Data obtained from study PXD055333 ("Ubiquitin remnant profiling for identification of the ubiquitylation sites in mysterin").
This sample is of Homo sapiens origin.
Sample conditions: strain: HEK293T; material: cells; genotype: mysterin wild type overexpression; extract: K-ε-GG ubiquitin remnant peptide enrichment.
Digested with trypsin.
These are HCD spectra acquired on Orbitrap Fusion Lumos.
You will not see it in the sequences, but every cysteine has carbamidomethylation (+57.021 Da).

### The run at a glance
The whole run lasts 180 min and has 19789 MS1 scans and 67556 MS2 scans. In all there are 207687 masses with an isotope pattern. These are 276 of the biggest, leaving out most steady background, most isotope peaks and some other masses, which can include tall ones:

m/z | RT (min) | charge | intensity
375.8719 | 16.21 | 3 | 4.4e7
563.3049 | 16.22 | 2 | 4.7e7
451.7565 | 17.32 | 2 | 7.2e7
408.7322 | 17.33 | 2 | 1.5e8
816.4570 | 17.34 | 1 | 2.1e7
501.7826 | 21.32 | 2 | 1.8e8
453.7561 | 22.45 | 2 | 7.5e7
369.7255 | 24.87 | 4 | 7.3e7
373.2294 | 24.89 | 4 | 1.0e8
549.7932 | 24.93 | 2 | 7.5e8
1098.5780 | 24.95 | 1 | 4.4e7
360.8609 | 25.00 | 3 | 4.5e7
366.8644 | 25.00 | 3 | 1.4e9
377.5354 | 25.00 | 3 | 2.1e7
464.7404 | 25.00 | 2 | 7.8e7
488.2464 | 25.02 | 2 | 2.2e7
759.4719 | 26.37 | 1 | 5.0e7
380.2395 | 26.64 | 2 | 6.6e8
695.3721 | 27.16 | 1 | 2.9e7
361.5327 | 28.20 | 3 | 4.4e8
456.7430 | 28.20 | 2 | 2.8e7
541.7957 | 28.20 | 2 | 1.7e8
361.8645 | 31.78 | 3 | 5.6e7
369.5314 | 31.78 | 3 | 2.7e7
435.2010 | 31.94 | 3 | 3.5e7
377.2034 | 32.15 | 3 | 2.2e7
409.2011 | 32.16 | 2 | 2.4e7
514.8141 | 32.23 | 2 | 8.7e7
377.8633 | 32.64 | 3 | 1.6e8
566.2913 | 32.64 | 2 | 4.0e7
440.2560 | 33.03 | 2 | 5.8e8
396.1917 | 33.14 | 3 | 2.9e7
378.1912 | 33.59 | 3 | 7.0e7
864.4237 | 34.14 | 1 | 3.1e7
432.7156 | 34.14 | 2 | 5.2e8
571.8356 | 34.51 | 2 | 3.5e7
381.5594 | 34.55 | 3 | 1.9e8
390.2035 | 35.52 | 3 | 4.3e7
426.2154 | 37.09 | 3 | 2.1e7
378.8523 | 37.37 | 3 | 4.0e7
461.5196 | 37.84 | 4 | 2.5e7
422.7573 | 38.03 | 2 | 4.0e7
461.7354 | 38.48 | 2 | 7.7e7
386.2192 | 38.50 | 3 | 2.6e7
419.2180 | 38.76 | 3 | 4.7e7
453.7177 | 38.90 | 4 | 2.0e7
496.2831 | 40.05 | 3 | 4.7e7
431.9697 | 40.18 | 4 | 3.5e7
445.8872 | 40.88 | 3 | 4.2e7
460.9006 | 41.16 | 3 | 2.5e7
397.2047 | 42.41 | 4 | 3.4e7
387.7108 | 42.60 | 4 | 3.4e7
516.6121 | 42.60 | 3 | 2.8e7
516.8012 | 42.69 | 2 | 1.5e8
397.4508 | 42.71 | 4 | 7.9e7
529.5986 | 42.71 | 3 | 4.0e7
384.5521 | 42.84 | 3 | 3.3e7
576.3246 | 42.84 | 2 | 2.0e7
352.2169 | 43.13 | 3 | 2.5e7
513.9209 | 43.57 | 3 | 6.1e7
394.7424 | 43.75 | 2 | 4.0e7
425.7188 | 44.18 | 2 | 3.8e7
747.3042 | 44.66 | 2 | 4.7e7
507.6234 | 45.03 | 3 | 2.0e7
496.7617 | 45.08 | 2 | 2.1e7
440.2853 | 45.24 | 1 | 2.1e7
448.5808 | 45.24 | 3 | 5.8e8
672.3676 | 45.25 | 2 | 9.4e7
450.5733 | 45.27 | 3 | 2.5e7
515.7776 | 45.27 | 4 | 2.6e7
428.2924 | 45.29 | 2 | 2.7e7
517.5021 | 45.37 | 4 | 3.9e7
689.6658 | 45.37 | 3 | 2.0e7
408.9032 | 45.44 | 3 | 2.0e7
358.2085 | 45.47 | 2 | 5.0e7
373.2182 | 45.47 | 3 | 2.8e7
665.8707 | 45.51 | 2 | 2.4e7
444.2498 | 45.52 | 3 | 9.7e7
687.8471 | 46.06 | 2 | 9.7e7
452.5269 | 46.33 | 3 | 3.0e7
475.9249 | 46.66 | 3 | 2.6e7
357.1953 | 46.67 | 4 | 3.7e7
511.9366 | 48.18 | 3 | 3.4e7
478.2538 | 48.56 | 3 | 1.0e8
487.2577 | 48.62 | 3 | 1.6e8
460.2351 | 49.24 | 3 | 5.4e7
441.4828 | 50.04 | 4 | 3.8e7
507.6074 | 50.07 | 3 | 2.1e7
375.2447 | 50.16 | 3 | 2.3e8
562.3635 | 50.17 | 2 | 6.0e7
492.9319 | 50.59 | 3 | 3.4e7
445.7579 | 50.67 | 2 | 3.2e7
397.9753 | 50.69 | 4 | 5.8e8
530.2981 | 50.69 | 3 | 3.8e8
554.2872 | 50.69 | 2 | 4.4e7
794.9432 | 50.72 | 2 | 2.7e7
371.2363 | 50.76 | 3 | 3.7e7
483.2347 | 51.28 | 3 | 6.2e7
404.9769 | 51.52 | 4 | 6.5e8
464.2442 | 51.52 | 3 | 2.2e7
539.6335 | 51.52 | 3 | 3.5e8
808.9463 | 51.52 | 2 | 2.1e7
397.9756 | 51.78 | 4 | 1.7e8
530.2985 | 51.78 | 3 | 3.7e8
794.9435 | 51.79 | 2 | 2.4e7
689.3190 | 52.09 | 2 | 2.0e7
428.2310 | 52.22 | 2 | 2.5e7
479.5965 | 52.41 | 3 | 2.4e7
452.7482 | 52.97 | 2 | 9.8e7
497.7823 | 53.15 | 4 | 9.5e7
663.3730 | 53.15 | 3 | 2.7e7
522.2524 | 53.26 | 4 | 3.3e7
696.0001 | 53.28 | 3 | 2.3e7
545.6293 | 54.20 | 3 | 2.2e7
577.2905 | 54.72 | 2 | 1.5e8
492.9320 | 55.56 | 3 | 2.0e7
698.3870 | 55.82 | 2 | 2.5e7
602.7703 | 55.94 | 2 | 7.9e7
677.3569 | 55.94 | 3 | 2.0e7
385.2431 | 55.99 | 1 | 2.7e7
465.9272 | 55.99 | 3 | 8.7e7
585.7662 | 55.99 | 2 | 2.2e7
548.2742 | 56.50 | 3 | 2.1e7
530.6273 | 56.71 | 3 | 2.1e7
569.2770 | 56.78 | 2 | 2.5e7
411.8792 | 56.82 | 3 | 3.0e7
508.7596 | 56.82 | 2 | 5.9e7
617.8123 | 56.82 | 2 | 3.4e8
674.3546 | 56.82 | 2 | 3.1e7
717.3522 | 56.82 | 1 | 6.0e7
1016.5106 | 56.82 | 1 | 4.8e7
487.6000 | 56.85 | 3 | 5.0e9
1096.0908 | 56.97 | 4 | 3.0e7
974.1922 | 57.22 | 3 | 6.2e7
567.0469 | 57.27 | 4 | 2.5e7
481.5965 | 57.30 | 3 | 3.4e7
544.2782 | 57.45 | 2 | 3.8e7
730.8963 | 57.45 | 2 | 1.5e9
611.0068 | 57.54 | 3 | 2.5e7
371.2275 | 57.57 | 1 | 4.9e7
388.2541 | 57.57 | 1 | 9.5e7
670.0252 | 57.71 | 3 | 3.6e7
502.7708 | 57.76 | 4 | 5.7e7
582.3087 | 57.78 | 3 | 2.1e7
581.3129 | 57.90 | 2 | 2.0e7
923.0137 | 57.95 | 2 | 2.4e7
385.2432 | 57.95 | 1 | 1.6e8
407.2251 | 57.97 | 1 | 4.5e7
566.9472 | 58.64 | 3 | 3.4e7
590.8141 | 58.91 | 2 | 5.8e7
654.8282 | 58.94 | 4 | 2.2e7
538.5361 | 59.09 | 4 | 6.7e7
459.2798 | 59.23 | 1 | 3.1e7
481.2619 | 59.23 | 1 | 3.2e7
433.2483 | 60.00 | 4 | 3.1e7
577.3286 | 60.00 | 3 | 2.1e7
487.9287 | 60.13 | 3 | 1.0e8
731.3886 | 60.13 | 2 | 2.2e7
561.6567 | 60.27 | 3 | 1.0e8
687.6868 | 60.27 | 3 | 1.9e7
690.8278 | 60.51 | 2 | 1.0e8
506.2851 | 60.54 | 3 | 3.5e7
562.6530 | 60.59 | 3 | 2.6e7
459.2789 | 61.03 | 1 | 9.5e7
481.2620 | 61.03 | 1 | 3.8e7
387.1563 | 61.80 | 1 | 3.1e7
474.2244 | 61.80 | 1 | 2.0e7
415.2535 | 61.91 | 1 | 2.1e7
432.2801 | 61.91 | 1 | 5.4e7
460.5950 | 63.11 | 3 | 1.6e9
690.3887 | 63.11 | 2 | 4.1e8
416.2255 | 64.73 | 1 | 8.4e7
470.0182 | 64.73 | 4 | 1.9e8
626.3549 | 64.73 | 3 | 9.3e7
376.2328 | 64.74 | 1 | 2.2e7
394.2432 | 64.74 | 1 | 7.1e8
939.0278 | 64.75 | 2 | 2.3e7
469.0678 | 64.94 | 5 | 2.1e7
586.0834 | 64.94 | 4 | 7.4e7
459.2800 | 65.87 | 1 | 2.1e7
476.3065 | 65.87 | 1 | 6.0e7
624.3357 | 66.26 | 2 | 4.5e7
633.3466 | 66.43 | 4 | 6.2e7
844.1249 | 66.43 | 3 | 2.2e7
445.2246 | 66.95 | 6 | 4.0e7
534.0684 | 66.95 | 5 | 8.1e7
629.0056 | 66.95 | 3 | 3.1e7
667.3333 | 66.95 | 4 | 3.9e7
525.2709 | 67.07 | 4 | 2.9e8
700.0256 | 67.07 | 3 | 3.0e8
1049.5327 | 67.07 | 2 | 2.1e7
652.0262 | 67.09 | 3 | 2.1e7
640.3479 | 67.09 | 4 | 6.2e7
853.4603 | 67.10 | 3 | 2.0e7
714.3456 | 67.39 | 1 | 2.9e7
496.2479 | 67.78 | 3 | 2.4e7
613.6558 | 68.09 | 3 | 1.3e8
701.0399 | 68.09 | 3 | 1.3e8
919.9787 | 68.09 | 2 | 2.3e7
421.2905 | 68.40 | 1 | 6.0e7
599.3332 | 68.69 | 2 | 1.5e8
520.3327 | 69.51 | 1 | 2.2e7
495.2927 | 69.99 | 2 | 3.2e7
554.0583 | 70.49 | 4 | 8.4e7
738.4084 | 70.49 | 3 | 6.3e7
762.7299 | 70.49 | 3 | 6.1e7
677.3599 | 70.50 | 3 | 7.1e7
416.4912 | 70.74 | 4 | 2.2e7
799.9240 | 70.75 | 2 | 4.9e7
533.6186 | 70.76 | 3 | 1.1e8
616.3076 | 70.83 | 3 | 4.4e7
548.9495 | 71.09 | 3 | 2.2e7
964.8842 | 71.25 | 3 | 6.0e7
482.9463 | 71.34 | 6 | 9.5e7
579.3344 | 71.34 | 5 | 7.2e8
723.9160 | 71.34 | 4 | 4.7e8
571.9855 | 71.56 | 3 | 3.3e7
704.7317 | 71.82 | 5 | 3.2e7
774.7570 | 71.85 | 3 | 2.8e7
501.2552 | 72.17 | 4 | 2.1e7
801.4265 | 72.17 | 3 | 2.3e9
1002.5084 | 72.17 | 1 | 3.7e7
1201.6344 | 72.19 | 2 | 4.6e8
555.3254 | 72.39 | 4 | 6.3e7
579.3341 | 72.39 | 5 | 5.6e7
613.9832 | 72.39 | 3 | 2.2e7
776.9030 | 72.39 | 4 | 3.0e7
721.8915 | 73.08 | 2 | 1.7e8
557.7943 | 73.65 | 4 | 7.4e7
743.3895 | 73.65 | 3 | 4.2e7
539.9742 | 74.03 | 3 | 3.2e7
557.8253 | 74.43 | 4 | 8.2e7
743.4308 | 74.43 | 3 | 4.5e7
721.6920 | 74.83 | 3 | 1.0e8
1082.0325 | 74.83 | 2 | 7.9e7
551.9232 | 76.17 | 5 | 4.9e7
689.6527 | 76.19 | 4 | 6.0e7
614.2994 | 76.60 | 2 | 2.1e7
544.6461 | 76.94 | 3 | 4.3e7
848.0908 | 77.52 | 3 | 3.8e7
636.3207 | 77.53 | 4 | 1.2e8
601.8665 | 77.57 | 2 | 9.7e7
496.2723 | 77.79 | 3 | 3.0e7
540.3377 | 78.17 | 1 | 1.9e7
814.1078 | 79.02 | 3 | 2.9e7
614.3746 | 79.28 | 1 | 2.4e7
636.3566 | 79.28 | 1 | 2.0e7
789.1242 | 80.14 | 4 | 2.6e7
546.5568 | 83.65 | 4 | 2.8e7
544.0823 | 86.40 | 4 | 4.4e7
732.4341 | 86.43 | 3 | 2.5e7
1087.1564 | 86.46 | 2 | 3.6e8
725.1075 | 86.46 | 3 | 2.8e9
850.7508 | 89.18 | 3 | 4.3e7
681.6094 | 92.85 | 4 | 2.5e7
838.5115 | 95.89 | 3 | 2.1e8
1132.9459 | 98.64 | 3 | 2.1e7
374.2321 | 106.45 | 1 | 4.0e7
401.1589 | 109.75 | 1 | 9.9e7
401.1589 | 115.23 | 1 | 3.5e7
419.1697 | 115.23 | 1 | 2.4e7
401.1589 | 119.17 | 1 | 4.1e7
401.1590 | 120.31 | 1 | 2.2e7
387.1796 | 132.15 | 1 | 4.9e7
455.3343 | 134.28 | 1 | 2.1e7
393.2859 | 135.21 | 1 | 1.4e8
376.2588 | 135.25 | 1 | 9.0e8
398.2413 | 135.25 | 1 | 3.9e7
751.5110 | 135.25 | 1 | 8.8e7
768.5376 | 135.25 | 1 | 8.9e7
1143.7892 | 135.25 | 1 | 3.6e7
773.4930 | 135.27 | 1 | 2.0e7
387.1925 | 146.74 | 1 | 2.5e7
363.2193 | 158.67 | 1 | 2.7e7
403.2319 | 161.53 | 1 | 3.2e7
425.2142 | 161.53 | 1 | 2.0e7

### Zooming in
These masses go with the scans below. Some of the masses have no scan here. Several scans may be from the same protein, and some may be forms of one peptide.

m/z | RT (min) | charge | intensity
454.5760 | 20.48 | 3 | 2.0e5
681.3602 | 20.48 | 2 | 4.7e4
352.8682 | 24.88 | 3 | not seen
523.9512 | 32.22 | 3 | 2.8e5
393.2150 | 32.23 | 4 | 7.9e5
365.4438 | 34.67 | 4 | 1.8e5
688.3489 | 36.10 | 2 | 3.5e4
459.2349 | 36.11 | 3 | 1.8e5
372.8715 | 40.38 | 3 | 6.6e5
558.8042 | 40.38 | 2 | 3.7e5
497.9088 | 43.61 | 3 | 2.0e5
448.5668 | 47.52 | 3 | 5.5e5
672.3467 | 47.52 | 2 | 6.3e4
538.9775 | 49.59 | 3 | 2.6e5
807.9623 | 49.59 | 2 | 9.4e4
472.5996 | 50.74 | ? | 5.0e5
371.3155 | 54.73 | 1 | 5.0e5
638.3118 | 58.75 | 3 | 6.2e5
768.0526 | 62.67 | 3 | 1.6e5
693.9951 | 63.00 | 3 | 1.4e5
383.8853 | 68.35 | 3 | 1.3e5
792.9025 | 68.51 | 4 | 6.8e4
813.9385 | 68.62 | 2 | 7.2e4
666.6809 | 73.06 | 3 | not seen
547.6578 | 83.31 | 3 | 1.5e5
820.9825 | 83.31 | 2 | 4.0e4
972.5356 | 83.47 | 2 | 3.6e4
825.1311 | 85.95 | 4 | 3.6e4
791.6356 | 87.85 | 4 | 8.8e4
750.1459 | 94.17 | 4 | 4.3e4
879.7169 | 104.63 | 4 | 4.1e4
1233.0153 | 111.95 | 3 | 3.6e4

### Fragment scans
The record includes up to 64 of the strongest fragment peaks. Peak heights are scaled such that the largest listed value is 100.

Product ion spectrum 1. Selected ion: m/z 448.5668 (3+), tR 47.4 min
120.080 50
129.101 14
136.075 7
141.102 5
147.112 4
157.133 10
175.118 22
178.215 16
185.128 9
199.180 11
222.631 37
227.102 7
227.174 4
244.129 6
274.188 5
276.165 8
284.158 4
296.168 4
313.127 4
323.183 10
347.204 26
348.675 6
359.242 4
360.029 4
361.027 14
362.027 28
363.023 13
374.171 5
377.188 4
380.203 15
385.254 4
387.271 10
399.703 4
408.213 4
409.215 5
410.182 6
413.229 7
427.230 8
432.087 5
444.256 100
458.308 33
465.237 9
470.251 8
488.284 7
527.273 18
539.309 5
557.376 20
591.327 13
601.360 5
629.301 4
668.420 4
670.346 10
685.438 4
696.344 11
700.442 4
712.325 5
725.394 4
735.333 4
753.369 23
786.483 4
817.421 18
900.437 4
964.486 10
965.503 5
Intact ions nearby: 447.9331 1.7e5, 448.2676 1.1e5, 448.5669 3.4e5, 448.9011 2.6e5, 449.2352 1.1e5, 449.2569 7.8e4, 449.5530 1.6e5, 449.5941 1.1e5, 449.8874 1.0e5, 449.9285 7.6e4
Rank 1: K[+114.0429]HFPEFPATR
P(correct): 99%
Fragment assignments: 175.118 = y(1), 276.165 = y(2), 347.204 = y(3), 444.256 = y(4), 222.631 = y(4)(2+), 591.327 = y(5), 296.168 = y(5)(2+), 817.421 = y(7), 409.215 = y(7)(2+), 964.486 = y(8), 380.203 = b(2), 527.273 = b(3), 753.369 = b(5), 377.188 = b(5)(2+), 900.437 = b(6), 427.230 = y(4)-17, 227.102 = internal PE, 374.171 = internal FPE, 120.080 = immonium F

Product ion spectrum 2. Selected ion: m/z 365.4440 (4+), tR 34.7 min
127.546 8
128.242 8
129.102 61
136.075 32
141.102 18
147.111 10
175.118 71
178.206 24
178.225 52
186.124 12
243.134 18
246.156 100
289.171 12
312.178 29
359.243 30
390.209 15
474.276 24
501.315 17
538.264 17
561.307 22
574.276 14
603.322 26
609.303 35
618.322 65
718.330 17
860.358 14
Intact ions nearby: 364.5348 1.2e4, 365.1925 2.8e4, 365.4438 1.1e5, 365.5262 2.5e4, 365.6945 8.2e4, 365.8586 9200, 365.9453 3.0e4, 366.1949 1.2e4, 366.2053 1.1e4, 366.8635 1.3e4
Rank 1: IQEK[+114.0429]KDEDIAR
P(correct): 60%
Could also be: IQEKK[+114.0429]DEDIAR, probability 40%
The site of the modification is ambiguous.
Fragment assignments, taking the likeliest candidate: 175.118 = y(1), 246.156 = y(2), 359.243 = y(3), 474.276 = y(4), 718.330 = y(6), 609.303 = y(9)(2+)

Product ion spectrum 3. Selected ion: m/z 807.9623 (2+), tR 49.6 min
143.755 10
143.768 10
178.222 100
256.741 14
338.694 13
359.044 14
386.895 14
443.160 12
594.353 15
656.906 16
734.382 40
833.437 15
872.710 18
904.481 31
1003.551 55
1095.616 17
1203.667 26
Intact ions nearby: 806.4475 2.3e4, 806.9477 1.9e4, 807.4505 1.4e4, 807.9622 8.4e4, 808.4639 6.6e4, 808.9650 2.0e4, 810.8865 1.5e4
Rank 1: VLQATVVAVGSGSK[+114.0429]GK
P(correct): 75%
Could also be: VLQATVVAVGSGSKGK[+114.0429], probability 15%
The site of the modification is ambiguous.
Fragment assignments, taking the likeliest candidate: 734.382 = y(7), 904.481 = y(9), 1003.551 = y(10), 1203.667 = y(12)

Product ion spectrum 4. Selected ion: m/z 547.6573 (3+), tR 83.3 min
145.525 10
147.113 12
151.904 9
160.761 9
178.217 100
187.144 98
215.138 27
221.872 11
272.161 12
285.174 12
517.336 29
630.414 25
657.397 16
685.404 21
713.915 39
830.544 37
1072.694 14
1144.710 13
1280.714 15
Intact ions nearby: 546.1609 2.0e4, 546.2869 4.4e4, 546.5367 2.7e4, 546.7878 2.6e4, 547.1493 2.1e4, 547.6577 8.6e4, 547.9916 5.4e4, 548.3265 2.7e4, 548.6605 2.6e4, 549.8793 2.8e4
Rank 1: TLGPEAK[+114.0429]SLLSGLLK
P(correct): 99%
Fragment assignments: 147.113 = y(1), 187.144 = y(3)(2+), 517.336 = y(5), 630.414 = y(6), 830.544 = y(8), 685.404 = y(12)(2+), 713.915 = y(13)(2+), 215.138 = b(2), 272.161 = b(3)

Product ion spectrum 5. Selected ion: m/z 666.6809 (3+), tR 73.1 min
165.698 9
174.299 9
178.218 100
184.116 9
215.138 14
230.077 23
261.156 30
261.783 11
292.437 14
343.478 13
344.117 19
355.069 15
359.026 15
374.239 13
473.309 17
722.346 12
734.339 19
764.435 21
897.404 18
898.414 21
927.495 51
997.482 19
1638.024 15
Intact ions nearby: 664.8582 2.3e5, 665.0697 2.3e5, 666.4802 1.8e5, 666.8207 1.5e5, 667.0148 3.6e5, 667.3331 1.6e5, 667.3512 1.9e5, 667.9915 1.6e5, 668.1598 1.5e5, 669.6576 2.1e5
Rank 1: DNNLTTGK[+114.0429]IYQYVINK
P(correct): 90%
Fragment assignments: 261.156 = y(2), 374.239 = y(3), 473.309 = y(4), 764.435 = y(6), 927.495 = y(7), 230.077 = b(2), 344.117 = b(3)

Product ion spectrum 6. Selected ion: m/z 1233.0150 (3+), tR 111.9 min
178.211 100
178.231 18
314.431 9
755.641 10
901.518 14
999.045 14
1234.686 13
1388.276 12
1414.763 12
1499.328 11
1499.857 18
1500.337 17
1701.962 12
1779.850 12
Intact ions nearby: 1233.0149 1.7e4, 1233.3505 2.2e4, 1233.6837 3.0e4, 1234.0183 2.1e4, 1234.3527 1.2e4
Rank 1: GSGLLGSQPQPVIPASVIPEELISQAQVVLQGK[+114.0429]SR
P(correct): 60%
Could also be: another sequence or form, probability 40%
Fragment assignments: 901.518 = y(7), 1414.763 = y(12), 1499.328 = y(27)(2+), 1234.686 = b(13), 1701.962 = b(18)

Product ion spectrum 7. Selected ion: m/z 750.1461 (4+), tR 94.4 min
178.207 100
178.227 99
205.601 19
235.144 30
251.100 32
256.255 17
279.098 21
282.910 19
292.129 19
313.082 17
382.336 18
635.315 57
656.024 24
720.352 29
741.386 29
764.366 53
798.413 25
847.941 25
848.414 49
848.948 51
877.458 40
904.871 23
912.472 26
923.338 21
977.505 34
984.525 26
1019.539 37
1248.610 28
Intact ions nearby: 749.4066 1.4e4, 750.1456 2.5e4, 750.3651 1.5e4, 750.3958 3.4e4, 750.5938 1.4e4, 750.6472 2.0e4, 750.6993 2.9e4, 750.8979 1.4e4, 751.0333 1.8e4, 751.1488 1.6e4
Rank 1: KGDYLGK[+114.0429]TVQVVPHITDAIQEWVMR
P(correct): 45%
Could also be: K[+114.0429]GDYLGKTVQVVPHITDAIQEWVMR, probability 40%
The site of the modification is ambiguous.
Fragment assignments, taking the likeliest candidate: 720.352 = y(5), 848.414 = y(6), 1248.610 = y(10), 798.413 = y(13)(2+), 847.941 = y(14)(2+), 977.505 = b(8), 656.024 = b(17)(3+), 635.315 = internal PHITDA

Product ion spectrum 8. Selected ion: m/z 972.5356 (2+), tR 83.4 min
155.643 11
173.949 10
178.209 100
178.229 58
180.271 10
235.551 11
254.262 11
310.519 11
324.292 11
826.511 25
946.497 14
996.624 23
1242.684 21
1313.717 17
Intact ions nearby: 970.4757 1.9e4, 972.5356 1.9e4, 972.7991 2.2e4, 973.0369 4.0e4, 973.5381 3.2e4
Rank 1: LQEFLADMGLPLK[+114.0429]QVK
P(correct): 80%
Could also be: LQEFLADMGLPLKQVK[+114.0429], probability 10%
The site of the modification is ambiguous.
Fragment assignments, taking the likeliest candidate: 826.511 = y(6), 996.624 = y(8), 1242.684 = y(10), 1313.717 = y(11)

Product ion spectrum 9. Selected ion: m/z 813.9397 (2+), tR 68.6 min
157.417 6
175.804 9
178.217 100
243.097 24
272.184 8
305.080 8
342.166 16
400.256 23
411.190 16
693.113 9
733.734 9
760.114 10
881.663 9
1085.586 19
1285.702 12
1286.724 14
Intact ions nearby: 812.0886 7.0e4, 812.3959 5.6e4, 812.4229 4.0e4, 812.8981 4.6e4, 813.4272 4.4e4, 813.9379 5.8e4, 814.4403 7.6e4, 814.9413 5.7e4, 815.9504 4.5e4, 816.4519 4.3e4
Rank 1: [+42.0106]-AEVSIDQSK[+114.0429]LPGVK
P(correct): 90%
Fragment assignments: 400.256 = y(4), 1085.586 = y(9), 1285.702 = y(11), 243.097 = b(2), 342.166 = b(3), 411.190 = b(4)-18

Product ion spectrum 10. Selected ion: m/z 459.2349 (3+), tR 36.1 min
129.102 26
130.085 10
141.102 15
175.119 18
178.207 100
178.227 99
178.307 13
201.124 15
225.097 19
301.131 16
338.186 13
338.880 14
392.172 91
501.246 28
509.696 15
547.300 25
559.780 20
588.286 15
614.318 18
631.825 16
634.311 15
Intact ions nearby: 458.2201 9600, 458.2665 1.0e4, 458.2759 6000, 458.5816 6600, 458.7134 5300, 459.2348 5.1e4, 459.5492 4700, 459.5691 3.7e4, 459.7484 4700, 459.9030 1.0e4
Rank 1: LSHYLQK[+114.0429]GCR
P(correct): 99%
Fragment assignments: 175.119 = y(1), 392.172 = y(3), 634.311 = y(4), 588.286 = y(8)(2+), 201.124 = b(2), 338.186 = b(3), 501.246 = b(4), 614.318 = b(5)

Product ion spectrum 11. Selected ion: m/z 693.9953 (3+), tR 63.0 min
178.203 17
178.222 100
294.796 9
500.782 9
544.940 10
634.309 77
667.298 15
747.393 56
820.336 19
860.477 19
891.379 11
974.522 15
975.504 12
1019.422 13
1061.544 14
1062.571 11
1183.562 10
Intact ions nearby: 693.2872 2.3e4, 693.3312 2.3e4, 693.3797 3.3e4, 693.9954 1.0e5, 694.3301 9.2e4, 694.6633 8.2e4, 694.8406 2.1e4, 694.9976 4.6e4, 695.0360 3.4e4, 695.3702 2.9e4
Rank 1: MPDFNSQAQSNLLGK[+114.0429]CR
P(correct): 90%
Fragment assignments: 634.309 = y(4), 747.393 = y(5), 860.477 = y(6), 974.522 = y(7), 1061.544 = y(8), 820.336 = b(7), 891.379 = b(8), 1019.422 = b(9)

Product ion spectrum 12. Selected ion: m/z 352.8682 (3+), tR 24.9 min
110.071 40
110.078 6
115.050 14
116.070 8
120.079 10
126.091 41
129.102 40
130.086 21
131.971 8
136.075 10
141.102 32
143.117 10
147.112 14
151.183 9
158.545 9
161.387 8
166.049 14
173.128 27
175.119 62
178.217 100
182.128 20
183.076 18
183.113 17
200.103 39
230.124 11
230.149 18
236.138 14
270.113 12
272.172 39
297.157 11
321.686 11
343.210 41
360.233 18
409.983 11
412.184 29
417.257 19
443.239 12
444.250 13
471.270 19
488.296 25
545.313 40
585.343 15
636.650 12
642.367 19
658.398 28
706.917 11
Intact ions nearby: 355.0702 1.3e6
Rank 1: AQAQLQK[+114.0429]R
P(correct): 99%
Fragment assignments: 175.119 = y(1), 417.257 = y(2), 545.313 = y(3), 658.398 = y(4), 200.103 = b(2), 183.076 = b(2)-17

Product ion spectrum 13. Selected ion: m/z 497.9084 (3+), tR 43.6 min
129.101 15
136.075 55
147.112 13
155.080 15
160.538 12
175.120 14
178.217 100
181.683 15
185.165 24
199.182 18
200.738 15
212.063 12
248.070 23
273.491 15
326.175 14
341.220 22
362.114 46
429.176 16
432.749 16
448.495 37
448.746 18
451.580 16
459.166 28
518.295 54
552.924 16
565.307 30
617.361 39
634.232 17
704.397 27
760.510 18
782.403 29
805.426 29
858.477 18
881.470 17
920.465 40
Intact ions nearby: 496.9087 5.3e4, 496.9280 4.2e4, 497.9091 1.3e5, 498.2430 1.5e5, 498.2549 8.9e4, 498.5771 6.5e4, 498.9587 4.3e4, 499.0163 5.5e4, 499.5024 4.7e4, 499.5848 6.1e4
Rank 1: CSNPLDTSVK[+114.0429]EK
P(correct): 99%
Fragment assignments: 147.112 = y(1), 518.295 = y(3), 617.361 = y(4), 704.397 = y(5), 920.465 = y(7), 248.070 = b(2), 362.114 = b(3), 459.166 = b(4), 129.101 = y(1)-18, 326.175 = internal PLD

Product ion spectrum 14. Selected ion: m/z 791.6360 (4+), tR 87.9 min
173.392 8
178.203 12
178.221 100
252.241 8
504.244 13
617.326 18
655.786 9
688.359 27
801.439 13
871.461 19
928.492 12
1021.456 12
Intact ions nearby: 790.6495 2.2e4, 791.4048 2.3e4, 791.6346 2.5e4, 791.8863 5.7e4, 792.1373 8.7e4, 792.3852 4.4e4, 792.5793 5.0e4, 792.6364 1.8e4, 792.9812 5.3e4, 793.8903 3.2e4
Rank 1: YKDLEQQDCEIAQEIQEK[+114.0429]LAIEAER
P(correct): 45%
Could also be: YK[+114.0429]DLEQQDCEIAQEIQEKLAIEAER, probability 15%; another sequence or form, probability 40%
The site of the modification is ambiguous.
Fragment assignments, taking the likeliest candidate: 504.244 = y(4), 617.326 = y(5), 688.359 = y(6), 801.439 = y(7), 871.461 = y(14)(2+)

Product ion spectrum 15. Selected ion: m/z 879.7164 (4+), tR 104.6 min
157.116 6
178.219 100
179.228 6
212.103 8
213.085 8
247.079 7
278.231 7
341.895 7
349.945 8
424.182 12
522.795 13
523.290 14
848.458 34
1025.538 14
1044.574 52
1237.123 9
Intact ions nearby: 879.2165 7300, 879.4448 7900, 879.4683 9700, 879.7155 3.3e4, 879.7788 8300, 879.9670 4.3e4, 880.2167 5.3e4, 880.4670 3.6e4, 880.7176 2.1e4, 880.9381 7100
Rank 1: MDVANLAK[+114.0429]VFGPTIVAHAVPNPDPVTMLQDIK
P(correct): 60%
Could also be: another sequence or form, probability 40%
Fragment assignments: 848.458 = y(7), 1044.574 = y(9), 522.795 = y(9)(2+), 247.079 = b(2), 424.182 = internal PNPD

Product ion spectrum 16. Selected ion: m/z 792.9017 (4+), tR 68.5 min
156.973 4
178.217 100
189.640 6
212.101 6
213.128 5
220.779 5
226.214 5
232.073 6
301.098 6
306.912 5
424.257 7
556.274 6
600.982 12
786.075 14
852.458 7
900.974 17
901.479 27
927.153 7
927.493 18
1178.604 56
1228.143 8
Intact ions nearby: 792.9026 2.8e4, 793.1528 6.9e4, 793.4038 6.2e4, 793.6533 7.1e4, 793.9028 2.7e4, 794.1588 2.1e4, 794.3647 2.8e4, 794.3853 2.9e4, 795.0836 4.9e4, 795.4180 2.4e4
Rank 1: ACSAPGGLVPSEK[+114.0429]PPMMPQAQPAIPRPNR
P(correct): 60%
Could also be: another sequence or form, probability 40%
Fragment assignments: 852.458 = y(15)(2+), 900.974 = y(16)(2+), 600.982 = y(16)(3+), 1178.604 = y(20)(2+), 786.075 = y(20)(3+), 1228.143 = y(21)(2+), 927.153 = y(25)(3+), 232.073 = b(2), 301.098 = b(3)-18, 212.101 = internal PN, 424.257 = internal PGGLV, 556.274 = internal PSEK[+114.0429], 901.479 = y(16)(2+) isotope, 927.493 = y(25)(3+) isotope

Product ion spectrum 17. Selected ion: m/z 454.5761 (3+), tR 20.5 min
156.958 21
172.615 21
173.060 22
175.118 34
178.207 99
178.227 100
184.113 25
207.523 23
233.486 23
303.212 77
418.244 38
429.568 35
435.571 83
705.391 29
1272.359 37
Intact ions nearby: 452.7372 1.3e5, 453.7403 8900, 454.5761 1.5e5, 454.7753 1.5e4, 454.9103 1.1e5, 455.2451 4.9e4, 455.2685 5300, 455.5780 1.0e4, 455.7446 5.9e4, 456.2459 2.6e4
Rank 1: EREK[+114.0429]SSLDKR
P(correct): 90%
Fragment assignments: 175.118 = y(1), 303.212 = y(2), 418.244 = y(3), 705.391 = y(6)

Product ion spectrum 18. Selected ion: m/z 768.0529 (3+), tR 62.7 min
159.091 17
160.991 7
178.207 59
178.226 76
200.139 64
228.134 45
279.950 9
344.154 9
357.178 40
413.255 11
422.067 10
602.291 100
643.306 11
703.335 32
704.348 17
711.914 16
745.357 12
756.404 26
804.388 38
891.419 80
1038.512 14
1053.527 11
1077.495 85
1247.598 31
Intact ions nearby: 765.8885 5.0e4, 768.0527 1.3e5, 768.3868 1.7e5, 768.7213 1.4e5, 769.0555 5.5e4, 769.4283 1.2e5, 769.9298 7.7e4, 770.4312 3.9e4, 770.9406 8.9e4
Rank 1: NLEISQQK[+114.0429]GIWSTTPSNER
P(correct): 90%
Fragment assignments: 602.291 = y(5), 703.335 = y(6), 804.388 = y(7), 891.419 = y(8), 1077.495 = y(9), 1247.598 = y(11), 228.134 = b(2), 357.178 = b(3), 1038.512 = b(8)-17, 200.139 = a(2), 344.154 = internal SQQ, 159.091 = immonium W

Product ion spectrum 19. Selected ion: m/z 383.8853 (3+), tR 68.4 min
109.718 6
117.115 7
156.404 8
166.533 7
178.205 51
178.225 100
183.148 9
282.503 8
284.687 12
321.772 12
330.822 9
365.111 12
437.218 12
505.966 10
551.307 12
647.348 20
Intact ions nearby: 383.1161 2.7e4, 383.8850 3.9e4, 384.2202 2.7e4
Rank 1: K[+114.0429]FLPLFDR
P(correct): 90%
Fragment assignments: 437.218 = y(3), 647.348 = y(5)

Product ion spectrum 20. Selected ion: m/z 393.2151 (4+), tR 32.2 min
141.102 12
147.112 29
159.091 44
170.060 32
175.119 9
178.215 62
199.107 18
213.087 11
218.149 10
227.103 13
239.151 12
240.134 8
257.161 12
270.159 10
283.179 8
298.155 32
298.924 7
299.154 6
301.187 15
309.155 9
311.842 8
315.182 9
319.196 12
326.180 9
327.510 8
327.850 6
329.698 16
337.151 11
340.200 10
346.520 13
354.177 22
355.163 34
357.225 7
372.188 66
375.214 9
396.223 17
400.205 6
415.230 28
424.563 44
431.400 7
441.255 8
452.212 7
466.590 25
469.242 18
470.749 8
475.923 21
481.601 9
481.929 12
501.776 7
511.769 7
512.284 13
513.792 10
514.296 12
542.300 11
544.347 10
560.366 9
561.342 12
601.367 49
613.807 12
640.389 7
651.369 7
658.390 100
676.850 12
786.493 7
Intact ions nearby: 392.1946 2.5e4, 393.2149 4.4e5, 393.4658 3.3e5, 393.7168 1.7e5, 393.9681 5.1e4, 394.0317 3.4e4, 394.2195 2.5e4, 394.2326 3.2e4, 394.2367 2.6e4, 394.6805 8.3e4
Rank 1: KQDPEWKPK[+114.0429]TAK
P(correct): 99%
Fragment assignments: 147.112 = y(1), 218.149 = y(2), 319.196 = y(3), 561.342 = y(4), 658.390 = y(5), 329.698 = y(5)(2+), 786.493 = y(6), 257.161 = b(2), 372.188 = b(3), 469.242 = b(4), 676.850 = b(10)(2+), 301.187 = y(3)-18, 640.389 = y(5)-18, 542.300 = y(8)-18(2+), 239.151 = b(2)-18, 240.134 = b(2)-17, 354.177 = b(3)-18, 355.163 = b(3)-17, 452.212 = b(4)-17, 199.107 = internal PE-28, 213.087 = internal DP, 227.103 = internal PE, 315.182 = internal WK, 340.200 = internal PK[+114.0429], 415.230 = internal K[+114.0429]TA, 512.284 = internal PK[+114.0429]TA, 159.091 = immonium W

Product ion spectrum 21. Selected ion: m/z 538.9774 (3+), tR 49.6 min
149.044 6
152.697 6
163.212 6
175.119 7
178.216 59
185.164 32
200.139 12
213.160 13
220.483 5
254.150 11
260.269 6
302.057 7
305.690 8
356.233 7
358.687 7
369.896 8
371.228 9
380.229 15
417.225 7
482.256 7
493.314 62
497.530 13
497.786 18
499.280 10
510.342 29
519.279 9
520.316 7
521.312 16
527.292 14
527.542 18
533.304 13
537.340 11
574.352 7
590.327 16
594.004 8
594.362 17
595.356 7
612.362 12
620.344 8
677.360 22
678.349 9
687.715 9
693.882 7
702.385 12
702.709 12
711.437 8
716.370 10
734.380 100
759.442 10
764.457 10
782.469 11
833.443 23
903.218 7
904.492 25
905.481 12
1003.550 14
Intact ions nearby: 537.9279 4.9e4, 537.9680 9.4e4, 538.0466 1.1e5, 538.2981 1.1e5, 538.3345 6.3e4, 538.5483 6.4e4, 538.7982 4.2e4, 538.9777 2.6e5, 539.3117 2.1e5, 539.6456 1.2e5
Rank 1: VLQATVVAVGSGSK[+114.0429]GK
P(correct): 98%
Fragment assignments: 533.304 = y(4), 590.327 = y(5), 677.360 = y(6), 734.380 = y(7), 833.443 = y(8), 417.225 = y(8)(2+), 904.492 = y(9), 1003.550 = y(10), 213.160 = b(2), 612.362 = b(6), 711.437 = b(7), 782.469 = b(8), 716.370 = y(7)-18, 358.687 = y(7)-18(2+), 594.362 = b(6)-18, 595.356 = b(6)-17, 764.457 = b(8)-18, 185.164 = a(2), 371.228 = internal ATVV

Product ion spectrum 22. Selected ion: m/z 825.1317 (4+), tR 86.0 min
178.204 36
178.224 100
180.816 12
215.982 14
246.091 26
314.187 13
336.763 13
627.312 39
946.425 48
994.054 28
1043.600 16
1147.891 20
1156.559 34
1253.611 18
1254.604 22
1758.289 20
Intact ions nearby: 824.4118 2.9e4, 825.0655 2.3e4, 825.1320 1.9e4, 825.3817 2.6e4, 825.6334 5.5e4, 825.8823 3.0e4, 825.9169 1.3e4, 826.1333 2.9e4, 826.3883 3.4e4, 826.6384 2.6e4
Rank 1: MNLFSLCQK[+114.0429]IEQCDYPPLPGEHYSEK
P(correct): 60%
Could also be: another sequence or form, probability 40%
Fragment assignments: 946.425 = y(8), 1156.559 = y(10), 1253.611 = y(11), 627.312 = y(11)(2+), 246.091 = b(2), 1254.604 = y(11) isotope

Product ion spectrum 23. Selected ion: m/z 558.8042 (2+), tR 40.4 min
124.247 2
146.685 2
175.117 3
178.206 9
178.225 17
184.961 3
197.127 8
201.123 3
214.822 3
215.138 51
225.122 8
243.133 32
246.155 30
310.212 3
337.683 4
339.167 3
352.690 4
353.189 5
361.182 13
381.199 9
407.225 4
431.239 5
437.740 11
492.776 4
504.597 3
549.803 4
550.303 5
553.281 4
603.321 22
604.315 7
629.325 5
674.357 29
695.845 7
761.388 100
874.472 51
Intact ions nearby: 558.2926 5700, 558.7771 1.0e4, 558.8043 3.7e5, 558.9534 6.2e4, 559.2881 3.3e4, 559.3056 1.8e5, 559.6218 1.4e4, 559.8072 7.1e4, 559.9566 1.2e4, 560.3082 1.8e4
Rank 1: ELLSAK[+114.0429]DAR
P(correct): 99%
Fragment assignments: 175.117 = y(1), 246.155 = y(2), 361.182 = y(3), 603.321 = y(4), 674.357 = y(5), 337.683 = y(5)(2+), 761.388 = y(6), 381.199 = y(6)(2+), 874.472 = y(7), 437.740 = y(7)(2+), 243.133 = b(2), 225.122 = b(2)-18, 215.138 = a(2), 201.123 = internal LS

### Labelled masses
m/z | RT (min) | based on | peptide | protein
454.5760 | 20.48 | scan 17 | EREK[+114.0429]SSLDKR | CCDC50
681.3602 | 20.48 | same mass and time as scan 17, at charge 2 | EREK[+114.0429]SSLDKR | CCDC50
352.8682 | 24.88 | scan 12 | AQAQLQK[+114.0429]R | CCDC50
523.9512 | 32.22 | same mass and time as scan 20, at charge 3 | KQDPEWKPK[+114.0429]TAK | CCDC50
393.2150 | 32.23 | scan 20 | KQDPEWKPK[+114.0429]TAK | CCDC50
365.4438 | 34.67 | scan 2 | IQEK[+114.0429]KDEDIAR (site uncertain) | CCDC50
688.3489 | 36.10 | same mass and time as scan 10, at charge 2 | LSHYLQK[+114.0429]GCR | CTPS1
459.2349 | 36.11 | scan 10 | LSHYLQK[+114.0429]GCR | CTPS1
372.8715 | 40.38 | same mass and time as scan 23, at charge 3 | ELLSAK[+114.0429]DAR | UBR5
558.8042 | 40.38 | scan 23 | ELLSAK[+114.0429]DAR | UBR5
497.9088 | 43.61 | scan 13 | CSNPLDTSVK[+114.0429]EK | CTPS1
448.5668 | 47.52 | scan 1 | K[+114.0429]HFPEFPATR | CCDC50
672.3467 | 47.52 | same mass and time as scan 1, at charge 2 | K[+114.0429]HFPEFPATR | CCDC50
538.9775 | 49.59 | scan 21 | VLQATVVAVGSGSK[+114.0429]GK | HSPE1
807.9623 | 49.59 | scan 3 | VLQATVVAVGSGSK[+114.0429]GK (site uncertain) | HSPE1
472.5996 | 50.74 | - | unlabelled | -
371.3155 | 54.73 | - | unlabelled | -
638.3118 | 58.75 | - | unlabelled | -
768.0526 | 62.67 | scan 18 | NLEISQQK[+114.0429]GIWSTTPSNER | YTHDC2
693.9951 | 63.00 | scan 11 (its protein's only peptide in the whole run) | MPDFNSQAQSNLLGK[+114.0429]CR | MNX1 (rests on one peptide)
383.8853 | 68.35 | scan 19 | K[+114.0429]FLPLFDR | HSPE1
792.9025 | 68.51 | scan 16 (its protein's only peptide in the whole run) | ACSAPGGLVPSEK[+114.0429]PPMMPQAQPAIPRPNR (uncertain) | C2CD2L, if the peptide is right (rests on one peptide)
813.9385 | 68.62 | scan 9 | [+42.0106]-AEVSIDQSK[+114.0429]LPGVK | CCDC50
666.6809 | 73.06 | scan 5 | DNNLTTGK[+114.0429]IYQYVINK | CTPS1
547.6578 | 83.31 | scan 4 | TLGPEAK[+114.0429]SLLSGLLK | AKT1
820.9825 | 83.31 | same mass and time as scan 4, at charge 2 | TLGPEAK[+114.0429]SLLSGLLK | AKT1
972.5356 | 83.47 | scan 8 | LQEFLADMGLPLK[+114.0429]QVK (site uncertain) | CDC45
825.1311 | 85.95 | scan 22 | MNLFSLCQK[+114.0429]IEQCDYPPLPGEHYSEK (uncertain) | NEK6, if the peptide is right
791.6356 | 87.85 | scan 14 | YKDLEQQDCEIAQEIQEK[+114.0429]LAIEAER (only a guess) | CCDC50, if the peptide is right
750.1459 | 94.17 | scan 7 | KGDYLGK[+114.0429]TVQVVPHITDAIQEWVMR (site uncertain) | CTPS1
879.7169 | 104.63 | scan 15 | MDVANLAK[+114.0429]VFGPTIVAHAVPNPDPVTMLQDIK (uncertain) | RACGAP1, if the peptide is right
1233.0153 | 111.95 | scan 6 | GSGLLGSQPQPVIPASVIPEELISQAQVVLQGK[+114.0429]SR (uncertain) | UBR5, if the peptide is right

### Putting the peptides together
- Scans 1, 2, 9, 12, 17 and 20: 6 peptides of Coiled-coil domain-containing protein 50 (CCDC50, Q8IVM0). These scans cover residues 2-15, 69-76, 104-114, 129-138 and 222-243 of its 306 residues. Scan 14 may belong here too.
- Scans 3, 19 and 21: 2 peptides of 10 kDa heat shock protein, mitochondrial (HSPE1, P61604). These scans cover residues 8-15 and 41-56 of its 102 residues.
- Scans 5, 7, 10 and 13: 4 peptides of CTP synthase 1 (CTPS1, P17812). These scans cover residues 85-100, 103-127, 218-229 and 551-560 of its 591 residues.